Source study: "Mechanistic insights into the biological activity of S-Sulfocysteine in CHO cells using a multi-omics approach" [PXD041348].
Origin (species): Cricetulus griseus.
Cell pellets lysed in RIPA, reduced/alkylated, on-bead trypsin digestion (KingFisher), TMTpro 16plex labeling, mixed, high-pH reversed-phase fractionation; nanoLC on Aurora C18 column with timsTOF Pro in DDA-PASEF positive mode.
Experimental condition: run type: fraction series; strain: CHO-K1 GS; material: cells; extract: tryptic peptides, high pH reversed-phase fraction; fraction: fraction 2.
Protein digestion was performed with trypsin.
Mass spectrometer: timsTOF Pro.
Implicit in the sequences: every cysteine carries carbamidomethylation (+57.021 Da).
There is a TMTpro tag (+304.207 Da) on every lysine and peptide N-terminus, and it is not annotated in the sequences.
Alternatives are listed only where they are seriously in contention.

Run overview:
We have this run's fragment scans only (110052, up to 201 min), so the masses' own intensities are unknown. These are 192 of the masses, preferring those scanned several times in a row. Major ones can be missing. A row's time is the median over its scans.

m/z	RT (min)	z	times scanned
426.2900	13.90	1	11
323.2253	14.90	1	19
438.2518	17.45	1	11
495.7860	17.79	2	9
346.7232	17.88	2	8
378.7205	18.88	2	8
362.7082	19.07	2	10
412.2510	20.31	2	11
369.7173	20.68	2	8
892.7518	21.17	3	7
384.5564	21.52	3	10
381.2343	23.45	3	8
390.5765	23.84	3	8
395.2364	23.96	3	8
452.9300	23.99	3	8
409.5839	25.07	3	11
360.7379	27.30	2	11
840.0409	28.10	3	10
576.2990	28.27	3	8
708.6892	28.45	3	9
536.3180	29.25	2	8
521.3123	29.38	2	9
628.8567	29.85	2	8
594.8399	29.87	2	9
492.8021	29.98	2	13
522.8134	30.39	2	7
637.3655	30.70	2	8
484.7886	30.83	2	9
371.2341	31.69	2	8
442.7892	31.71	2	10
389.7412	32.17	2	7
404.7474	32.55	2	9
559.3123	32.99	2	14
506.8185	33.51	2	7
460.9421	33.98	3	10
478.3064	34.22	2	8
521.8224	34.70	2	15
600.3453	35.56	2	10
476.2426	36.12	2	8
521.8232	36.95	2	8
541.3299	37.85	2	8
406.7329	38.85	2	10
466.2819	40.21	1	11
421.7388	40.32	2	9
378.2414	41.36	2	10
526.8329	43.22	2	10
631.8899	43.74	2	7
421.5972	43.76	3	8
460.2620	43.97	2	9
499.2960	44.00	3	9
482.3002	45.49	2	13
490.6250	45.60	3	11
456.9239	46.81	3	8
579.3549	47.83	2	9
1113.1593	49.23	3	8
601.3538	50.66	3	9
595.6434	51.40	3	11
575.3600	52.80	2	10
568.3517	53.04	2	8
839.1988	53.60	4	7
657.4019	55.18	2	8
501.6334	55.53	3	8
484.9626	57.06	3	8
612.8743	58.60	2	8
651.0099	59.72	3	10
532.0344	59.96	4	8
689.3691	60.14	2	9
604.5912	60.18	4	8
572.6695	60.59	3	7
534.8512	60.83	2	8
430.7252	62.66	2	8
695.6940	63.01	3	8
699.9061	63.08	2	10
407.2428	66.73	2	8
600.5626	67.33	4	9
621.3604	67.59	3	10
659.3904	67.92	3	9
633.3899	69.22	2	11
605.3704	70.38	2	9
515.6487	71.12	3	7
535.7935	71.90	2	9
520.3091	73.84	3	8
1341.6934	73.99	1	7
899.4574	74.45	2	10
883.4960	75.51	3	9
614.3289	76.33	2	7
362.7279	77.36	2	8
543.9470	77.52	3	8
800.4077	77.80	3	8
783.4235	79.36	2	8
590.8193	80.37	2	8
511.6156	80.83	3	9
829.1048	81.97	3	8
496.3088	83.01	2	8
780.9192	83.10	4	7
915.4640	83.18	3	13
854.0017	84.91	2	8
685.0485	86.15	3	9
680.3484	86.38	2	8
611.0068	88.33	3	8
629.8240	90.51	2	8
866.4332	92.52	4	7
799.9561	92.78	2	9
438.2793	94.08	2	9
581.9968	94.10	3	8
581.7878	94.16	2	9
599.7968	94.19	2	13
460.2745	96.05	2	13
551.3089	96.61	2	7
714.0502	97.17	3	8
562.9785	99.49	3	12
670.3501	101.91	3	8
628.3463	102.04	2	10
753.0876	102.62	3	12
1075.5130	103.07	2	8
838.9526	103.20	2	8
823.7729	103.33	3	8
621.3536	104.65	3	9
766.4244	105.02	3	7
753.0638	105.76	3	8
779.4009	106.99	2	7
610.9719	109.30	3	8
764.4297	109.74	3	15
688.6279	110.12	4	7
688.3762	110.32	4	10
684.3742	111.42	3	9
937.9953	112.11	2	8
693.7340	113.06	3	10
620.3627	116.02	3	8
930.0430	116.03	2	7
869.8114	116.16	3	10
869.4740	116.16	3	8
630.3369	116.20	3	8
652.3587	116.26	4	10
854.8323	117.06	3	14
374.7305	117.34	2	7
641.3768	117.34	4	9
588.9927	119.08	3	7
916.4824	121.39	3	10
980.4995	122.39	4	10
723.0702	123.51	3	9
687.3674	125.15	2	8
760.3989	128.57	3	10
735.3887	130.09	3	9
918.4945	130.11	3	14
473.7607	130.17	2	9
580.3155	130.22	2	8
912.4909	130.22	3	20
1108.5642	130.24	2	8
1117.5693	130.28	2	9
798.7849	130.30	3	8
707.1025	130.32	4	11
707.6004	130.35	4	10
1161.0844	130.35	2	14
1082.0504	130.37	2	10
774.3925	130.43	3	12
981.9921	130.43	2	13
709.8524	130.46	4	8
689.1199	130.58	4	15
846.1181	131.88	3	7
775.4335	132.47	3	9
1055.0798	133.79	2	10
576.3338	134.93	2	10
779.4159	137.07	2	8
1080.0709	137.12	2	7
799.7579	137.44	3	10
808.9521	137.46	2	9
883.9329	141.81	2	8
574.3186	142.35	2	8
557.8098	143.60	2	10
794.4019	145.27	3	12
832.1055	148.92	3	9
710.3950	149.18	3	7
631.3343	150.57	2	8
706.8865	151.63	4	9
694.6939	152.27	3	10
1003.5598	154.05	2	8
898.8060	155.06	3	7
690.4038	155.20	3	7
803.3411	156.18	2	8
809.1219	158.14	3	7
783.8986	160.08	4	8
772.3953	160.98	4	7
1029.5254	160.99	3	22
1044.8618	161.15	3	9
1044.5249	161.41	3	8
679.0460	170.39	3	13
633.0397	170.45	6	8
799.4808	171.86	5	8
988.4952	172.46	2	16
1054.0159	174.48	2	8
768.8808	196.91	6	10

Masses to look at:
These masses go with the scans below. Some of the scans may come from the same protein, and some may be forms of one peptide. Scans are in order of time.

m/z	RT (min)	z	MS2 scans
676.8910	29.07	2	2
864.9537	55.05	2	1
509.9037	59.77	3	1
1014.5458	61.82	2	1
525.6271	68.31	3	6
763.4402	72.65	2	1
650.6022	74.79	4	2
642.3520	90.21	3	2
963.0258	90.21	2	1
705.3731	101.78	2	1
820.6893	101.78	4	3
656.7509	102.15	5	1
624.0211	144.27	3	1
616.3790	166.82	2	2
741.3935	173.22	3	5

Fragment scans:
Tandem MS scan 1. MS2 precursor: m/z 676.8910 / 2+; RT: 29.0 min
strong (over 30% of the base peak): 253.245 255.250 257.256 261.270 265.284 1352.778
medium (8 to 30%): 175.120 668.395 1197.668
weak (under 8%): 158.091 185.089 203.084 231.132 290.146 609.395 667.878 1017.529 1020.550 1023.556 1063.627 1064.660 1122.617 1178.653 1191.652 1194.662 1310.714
Ion assignments:
- 175.12: y1 +R
- 290.15: y2 +D
- 1063.63: b5
- 1178.65: b6 +D
- 158.09: y1-NH3
- 667.88: parent-H2O^2
- 1352.78: parent
Candidate sequences:
1. KGGPDDR - 90%
Source protein: Eukaryotic translation initiation factor 4H (Eif4h, A0A8C2QC29)

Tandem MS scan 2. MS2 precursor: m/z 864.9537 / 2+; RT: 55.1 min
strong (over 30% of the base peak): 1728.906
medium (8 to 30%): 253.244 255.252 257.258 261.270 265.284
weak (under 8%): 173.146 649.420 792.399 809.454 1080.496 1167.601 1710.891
Ion assignments:
- 649.42: y3 +PTK
- 809.45: y4 +C
- 1167.60: y7 +ETQ
- 792.40: b5
- 1080.50: b7 +QC
- 1728.91: parent
Candidate sequences:
1. AADETQCPTK - 90%
Source protein: DNA ligase (Lig3, G3GTU1)

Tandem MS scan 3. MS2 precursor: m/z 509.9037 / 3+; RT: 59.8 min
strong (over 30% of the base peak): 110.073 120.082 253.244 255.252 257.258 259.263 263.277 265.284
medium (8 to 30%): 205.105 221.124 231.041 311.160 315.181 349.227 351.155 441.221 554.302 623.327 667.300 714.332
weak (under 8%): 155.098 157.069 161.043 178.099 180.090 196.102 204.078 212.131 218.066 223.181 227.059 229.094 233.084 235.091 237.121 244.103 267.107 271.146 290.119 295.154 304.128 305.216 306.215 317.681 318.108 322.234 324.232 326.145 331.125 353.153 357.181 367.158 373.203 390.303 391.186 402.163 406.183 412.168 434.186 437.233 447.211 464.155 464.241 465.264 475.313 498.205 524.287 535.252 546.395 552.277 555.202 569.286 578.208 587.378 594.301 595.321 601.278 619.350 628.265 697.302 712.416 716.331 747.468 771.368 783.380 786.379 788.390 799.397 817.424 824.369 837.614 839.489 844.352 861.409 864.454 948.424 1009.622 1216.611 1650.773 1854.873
Ion assignments:
- 441.22: y3 +EHR
- 554.30: y4 +I
- 714.33: y5 +C
- 861.41: y6 +F
- 326.15: y7^3 +D
- 552.28: b2 +CS
- 667.30: b3 +D
- 295.15: y2-NH3
- 697.30: y5-NH3
- 524.29: a2
- 110.07: imm. H
- 120.08: imm. F
- 305.22: intact tag
Candidate sequences:
1. CSDFCIEHR - 95%
Source protein: Intraflagellar transport protein 140 homolog (Ift140, G3HBX9)

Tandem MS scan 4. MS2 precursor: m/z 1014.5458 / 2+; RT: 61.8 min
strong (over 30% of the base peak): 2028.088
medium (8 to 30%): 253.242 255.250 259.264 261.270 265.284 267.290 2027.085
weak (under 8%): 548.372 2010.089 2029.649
Ion assignments:
- 548.37: y2 +PK
- 2028.09: parent
Candidate sequences:
1. TNNSEQGSLSSAPK - 60%
2. none of these - 40%
Source protein: DNA ligase (Lig3, G3GTU1), if the peptide is right

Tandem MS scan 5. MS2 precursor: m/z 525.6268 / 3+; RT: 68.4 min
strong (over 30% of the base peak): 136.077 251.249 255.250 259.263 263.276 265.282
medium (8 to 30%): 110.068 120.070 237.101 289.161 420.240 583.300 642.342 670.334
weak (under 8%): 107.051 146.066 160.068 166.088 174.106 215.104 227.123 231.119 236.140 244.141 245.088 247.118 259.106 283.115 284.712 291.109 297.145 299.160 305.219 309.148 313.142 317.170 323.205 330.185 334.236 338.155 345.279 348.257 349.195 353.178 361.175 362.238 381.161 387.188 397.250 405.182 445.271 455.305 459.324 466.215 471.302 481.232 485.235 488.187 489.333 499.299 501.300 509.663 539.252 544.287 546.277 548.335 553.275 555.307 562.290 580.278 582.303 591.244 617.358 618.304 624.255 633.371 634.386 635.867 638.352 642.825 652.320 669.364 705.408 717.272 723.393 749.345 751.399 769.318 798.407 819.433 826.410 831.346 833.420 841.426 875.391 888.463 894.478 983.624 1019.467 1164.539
Ion assignments:
- 634.39: y3 +NS(-h2o)K
- 705.41: y4 +A
- 420.24: b1 +D
- 583.30: b2 +Y
- 670.33: b3 +S
- 617.36: y3-NH3
- 652.32: b3-H2O
- 751.40: b4-H2O
- 555.31: a2
- 642.34: a3
- 136.08: imm. Y
Candidate sequences:
1. DYSVTANS(-h2o)K - 40%
2. none of these - 60%
Source protein: L-lactate dehydrogenase (I79_017480, G3I255), if the peptide is right

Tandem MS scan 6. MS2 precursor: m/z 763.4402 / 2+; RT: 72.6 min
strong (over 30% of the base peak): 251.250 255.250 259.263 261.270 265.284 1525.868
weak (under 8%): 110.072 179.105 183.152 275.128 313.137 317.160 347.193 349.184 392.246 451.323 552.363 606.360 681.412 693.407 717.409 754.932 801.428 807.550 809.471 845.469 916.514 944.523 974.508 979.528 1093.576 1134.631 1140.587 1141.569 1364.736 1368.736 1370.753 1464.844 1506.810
Ion assignments:
- 451.32: y1 +K
- 552.36: y2 +T
- 681.41: y3 +E
- 809.47: y4 +Q
- 1134.63: y7 +PLD
- 392.25: b1 +S
- 717.41: b4 +PLD
- 845.47: b5 +Q
- 974.51: b6 +E
- 754.93: parent-NH3^2
- 1525.87: parent
Candidate sequences:
1. SPLDQETK - 90%
Source protein: Intraflagellar transport protein 140 homolog (Ift140, G3HBX9)

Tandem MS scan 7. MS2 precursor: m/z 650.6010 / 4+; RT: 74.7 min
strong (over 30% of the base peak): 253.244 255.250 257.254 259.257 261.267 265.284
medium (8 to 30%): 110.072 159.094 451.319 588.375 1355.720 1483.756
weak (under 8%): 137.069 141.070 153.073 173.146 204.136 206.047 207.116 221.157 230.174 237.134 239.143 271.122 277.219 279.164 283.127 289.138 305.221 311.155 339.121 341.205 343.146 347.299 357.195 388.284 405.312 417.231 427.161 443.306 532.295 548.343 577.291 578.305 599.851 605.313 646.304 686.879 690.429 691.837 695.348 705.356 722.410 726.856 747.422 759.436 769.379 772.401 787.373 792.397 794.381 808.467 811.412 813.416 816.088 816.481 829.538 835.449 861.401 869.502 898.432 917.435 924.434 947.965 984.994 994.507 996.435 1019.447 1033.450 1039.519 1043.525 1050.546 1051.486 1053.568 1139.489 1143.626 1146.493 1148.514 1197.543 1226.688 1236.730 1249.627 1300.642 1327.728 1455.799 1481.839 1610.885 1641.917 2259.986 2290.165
Ion assignments:
- 451.32: y1 +K
- 588.38: y2 +H
- 816.48: y4 +EV
- 578.31: b3 +GTD
- 794.38: b5 +TD
- 1226.69: b6 +K
- 1355.72: b7 +E
- 1483.76: b8 +Q
- 835.45: b9^2 +W
- 947.97: b11-H2O^2
- 1327.73: a7
- 110.07: imm. H
- 159.09: imm. W
Candidate sequences:
1. GTDTDKEQWNEVHK - 85%
2. none of these - 15%
Source protein: L-lactate dehydrogenase (I79_017480, G3I255)

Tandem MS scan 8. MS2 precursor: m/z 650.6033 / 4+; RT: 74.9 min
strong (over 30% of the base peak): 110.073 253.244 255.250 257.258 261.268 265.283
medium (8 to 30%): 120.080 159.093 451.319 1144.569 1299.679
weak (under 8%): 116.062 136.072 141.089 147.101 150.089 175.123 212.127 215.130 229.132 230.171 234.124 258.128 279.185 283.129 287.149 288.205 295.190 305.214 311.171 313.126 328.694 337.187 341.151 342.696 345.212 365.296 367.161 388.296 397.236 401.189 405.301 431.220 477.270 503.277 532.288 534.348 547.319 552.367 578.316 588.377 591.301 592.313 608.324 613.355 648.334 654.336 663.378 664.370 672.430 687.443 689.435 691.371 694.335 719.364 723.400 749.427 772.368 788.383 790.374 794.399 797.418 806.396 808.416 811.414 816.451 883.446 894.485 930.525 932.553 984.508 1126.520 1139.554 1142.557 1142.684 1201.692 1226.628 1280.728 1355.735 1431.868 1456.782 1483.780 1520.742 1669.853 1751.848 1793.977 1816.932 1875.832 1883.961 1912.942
The same precursor as scan 7 and at about the same time. The peaks in common include scan 7's b3, b7, b8, y1 and y2.
Ion assignments:
- 451.32: y1 +K
- 588.38: y2 +H
- 687.44: y3 +V
- 930.53: y5 +NE
- 578.32: b3 +GTD
- 1355.74: b7
- 1483.78: b8 +Q
- 1669.85: b9 +W
- 1912.94: b11 +NE
- 883.45: b10-H2O^2
- 110.07: imm. H
- 159.09: imm. W
- 305.21: intact tag
Candidate sequences:
1. GTDTDKEQWNEVHK - 75%
2. none of these - 25%
Source protein: L-lactate dehydrogenase (I79_017480, G3I255), if the peptide is right

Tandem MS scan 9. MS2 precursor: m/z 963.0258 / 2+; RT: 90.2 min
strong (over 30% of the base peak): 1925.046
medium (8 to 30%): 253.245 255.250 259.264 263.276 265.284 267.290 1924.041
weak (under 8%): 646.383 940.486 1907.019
Ion assignments:
- 940.49: y6
- 646.38: b3 +NLN
- 1925.05: parent
Candidate sequences:
1. NLNPELGTDTDK - 60%
2. none of these - 40%
Source protein: L-lactate dehydrogenase (I79_017480, G3I255), if the peptide is right

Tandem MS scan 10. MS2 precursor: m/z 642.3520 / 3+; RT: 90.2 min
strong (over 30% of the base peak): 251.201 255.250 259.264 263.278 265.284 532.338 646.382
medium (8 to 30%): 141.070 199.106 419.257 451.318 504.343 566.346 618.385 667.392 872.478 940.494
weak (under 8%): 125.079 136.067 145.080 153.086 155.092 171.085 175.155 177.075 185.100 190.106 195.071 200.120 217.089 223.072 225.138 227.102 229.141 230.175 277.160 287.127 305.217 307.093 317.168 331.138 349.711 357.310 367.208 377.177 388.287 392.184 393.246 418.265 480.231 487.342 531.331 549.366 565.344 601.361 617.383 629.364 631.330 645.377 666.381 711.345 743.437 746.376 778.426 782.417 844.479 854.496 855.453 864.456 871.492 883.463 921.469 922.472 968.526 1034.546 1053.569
Ion assignments:
- 451.32: y1 +K
- 566.35: y2 +D
- 667.39: y3 +T
- 782.42: y4 +D
- 883.46: y5 +T
- 940.49: y6 +G
- 1053.57: y7 +L
- 419.26: b1 +N
- 532.34: b2 +L
- 646.38: b3 +N
- 743.44: b4 +P
- 872.48: b5 +E
- 922.47: y6-H2O
- 631.33: y9-H2O^2
- 629.36: b3-NH3
- 855.45: b5-NH3
- 968.53: b6-NH3
- 504.34: a2
- 618.39: a3
- 844.48: a5
Candidate sequences:
1. NLNPELGTDTDK - 99%
Source protein: L-lactate dehydrogenase (I79_017480, G3I255)

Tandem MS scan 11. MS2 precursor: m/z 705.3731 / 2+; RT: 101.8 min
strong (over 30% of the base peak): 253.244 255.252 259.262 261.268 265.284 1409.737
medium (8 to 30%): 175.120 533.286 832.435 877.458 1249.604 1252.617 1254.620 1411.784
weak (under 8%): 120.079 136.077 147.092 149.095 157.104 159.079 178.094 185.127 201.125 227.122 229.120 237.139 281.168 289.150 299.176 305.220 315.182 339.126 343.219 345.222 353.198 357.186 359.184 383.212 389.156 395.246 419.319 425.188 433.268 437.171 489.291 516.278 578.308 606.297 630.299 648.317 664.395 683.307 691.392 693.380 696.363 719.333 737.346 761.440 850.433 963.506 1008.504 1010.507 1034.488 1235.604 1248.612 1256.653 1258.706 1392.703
Ion assignments:
- 175.12: y1 +R
- 533.29: y4 +MIN
- 648.32: y5 +D
- 832.44: y7 +LA
- 1034.49: y9 +SD
- 578.31: b3 +ASD
- 691.39: b4 +L
- 877.46: b6 +AD
- 1008.50: b7 +M
- 1235.60: b9 +IN
- 630.30: y5-H2O
- 696.36: parent-H2O^2
- 1409.74: parent
Candidate sequences:
1. ASDLADMINR - 90%
Source protein: DNA ligase (Lig3, G3GTU1)

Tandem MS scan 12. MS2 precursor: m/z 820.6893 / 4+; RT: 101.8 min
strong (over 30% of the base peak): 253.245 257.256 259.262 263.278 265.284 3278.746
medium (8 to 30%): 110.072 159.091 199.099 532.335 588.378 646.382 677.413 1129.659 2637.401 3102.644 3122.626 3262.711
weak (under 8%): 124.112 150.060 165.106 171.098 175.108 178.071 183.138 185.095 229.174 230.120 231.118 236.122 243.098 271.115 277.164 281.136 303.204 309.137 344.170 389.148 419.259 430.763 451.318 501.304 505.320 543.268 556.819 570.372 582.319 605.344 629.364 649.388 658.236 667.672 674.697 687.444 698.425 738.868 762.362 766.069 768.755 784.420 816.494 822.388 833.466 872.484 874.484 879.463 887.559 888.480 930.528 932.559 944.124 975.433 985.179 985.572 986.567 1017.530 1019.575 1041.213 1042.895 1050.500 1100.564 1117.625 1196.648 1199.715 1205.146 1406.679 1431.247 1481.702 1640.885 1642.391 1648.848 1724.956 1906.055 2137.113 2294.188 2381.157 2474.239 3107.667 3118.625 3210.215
Compared with scan 7, the neutral mass is about 680.35 Da heavier. Recurring here: that scan's y1, y2 and y4.
Ion assignments:
- 451.32: y1 +K
- 588.38: y2 +H
- 687.44: y3 +V
- 816.49: y4 +E
- 930.53: y5 +N
- 674.70: y11^3
- 2137.11: y12 +D
- 1431.25: y19^2
- 419.26: b1 +N
- 532.34: b2 +L
- 646.38: b3 +N
- 872.48: b5 +PE
- 985.57: b6 +L
- 629.36: b3-NH3
- 1406.68: b19-NH3^2
- 110.07: imm. H
- 159.09: imm. W
- 986.57: b6 iso1
Candidate sequences:
1. NLNPELGTDTDKEQWNEVHK - 90%
Source protein: L-lactate dehydrogenase (I79_017480, G3I255)

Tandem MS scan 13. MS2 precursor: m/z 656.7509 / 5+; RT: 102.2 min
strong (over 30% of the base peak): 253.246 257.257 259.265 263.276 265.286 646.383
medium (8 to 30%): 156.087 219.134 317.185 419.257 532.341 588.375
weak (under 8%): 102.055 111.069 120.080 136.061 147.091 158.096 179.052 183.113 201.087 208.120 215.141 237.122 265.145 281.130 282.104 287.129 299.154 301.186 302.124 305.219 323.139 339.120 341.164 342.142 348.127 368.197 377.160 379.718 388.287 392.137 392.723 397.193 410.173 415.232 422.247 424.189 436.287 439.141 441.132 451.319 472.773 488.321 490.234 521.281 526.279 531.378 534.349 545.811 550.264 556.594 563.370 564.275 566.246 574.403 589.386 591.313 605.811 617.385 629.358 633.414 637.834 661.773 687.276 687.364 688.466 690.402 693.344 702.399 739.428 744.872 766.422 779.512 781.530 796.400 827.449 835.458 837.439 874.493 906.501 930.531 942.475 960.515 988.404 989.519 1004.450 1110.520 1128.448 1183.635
The same neutral mass as scan 12, at another charge and at about the same time. Recurring here: scan 12's b1, b2, b3, y1, y2 and y5.
Ion assignments:
- 451.32: y1 +K
- 588.38: y2 +H
- 930.53: y5 +NEV
- 687.36: y8^2 +EQW
- 419.26: b1 +N
- 532.34: b2 +L
- 646.38: b3 +N
- 629.36: b3-NH3
- 102.06: imm. E
Candidate sequences:
1. NLNPELGTDTDKEQWNEVHK - 90%
Source protein: L-lactate dehydrogenase (I79_017480, G3I255)

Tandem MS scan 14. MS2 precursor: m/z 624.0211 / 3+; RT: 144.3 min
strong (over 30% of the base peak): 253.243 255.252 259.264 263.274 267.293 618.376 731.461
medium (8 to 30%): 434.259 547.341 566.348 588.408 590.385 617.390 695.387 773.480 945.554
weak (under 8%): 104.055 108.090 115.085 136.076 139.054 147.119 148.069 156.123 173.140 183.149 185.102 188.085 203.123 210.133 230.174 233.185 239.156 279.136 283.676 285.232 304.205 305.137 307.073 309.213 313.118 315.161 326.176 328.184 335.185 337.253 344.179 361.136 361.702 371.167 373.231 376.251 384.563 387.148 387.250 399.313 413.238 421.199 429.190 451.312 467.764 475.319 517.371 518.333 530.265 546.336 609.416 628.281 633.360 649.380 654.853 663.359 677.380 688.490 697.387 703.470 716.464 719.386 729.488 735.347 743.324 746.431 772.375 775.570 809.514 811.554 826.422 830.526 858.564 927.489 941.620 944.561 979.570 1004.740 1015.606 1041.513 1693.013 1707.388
Ion assignments:
- 451.31: y1 +K
- 566.35: y2 +D
- 283.68: y2^2
- 695.39: y3 +E
- 826.42: y4 +M
- 434.26: b1 +E
- 547.34: b2 +L
- 618.38: b3 +A
- 731.46: b4 +L
- 830.53: b5 +V
- 945.55: b6 +D
- 677.38: y3-H2O
- 590.39: a3
- 703.47: a4
- 328.18: internal-LVD
- 104.06: imm. M
Candidate sequences:
1. ELALVDVMEDK - 99%
Source protein: L-lactate dehydrogenase (I79_017480, G3I255)

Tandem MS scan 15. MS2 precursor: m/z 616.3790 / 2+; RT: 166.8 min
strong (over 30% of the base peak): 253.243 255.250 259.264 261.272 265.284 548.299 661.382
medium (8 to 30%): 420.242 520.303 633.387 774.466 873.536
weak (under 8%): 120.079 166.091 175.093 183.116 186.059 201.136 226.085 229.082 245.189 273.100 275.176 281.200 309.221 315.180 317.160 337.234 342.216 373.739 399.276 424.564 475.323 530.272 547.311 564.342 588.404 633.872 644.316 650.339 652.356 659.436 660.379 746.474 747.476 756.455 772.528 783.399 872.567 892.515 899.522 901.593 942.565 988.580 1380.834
Ion assignments:
- 245.19: y2 +LL
- 420.24: b1 +D
- 548.30: b2 +Q
- 661.38: b3 +L
- 774.47: b4 +I
- 873.54: b5 +V
- 756.46: b4-H2O
- 520.30: a2
- 633.39: a3
- 746.47: a4
Candidate sequences:
1. DQLIVNLL - 95%
Source protein: L-lactate dehydrogenase (I79_017480, G3I255)

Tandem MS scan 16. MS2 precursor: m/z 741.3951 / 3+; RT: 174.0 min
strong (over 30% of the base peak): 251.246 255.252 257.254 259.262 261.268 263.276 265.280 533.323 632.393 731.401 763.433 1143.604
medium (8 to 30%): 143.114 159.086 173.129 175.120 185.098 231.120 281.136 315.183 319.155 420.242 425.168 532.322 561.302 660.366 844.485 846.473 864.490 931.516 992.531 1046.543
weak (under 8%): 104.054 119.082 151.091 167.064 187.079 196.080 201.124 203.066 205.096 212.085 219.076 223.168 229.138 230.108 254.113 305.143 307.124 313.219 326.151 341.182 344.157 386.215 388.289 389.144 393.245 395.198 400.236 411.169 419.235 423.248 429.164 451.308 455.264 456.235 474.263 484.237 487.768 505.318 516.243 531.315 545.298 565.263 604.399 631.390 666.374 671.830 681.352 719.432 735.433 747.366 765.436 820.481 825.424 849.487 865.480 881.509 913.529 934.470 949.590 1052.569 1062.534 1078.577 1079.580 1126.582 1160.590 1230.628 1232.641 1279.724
Ion assignments: no assignments
Candidate sequences: unassigned

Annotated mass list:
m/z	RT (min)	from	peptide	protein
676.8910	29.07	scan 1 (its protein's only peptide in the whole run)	KGGPDDR	Eif4h (rests on one peptide)
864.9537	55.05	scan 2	AADETQCPTK	Lig3
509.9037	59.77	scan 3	CSDFCIEHR	Ift140
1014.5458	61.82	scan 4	TNNSEQGSLSSAPK (uncertain)	Lig3, if the peptide is right
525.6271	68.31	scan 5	DYSVTANS(-h2o)K (only a guess)	L-lactate dehydrogenase (G3I255), if the peptide is right
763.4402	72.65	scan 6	SPLDQETK	Ift140
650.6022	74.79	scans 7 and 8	GTDTDKEQWNEVHK	L-lactate dehydrogenase (G3I255)
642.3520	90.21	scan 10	NLNPELGTDTDK	L-lactate dehydrogenase (G3I255)
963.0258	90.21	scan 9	NLNPELGTDTDK (uncertain)	L-lactate dehydrogenase (G3I255), if the peptide is right
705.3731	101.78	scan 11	ASDLADMINR	Lig3
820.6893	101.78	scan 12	NLNPELGTDTDKEQWNEVHK	L-lactate dehydrogenase (G3I255)
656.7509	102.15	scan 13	NLNPELGTDTDKEQWNEVHK	L-lactate dehydrogenase (G3I255)
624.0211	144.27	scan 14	ELALVDVMEDK	L-lactate dehydrogenase (G3I255)
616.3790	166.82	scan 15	DQLIVNLL	L-lactate dehydrogenase (G3I255)
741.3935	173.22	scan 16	unassigned	-

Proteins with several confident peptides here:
- Scans 2 and 11: 2 peptides of DNA ligase (Lig3, G3GTU1). These scans cover residues 640-649 and 928-937 of its 1014 residues. Scan 4 may belong here too.
- Scans 3 and 6: 2 peptides of Intraflagellar transport protein 140 homolog (Ift140, G3HBX9). These scans cover residues 1129-1137 and 1321-1328 of its 1462 residues.
- Scans 7, 10, 12, 13, 14 and 15: 5 peptides of L-lactate dehydrogenase (I79_017480, G3I255). These scans cover residues 35-42, 76-86 and 263-282 of its 382 residues. Scans 5, 8 and 9 may belong here too.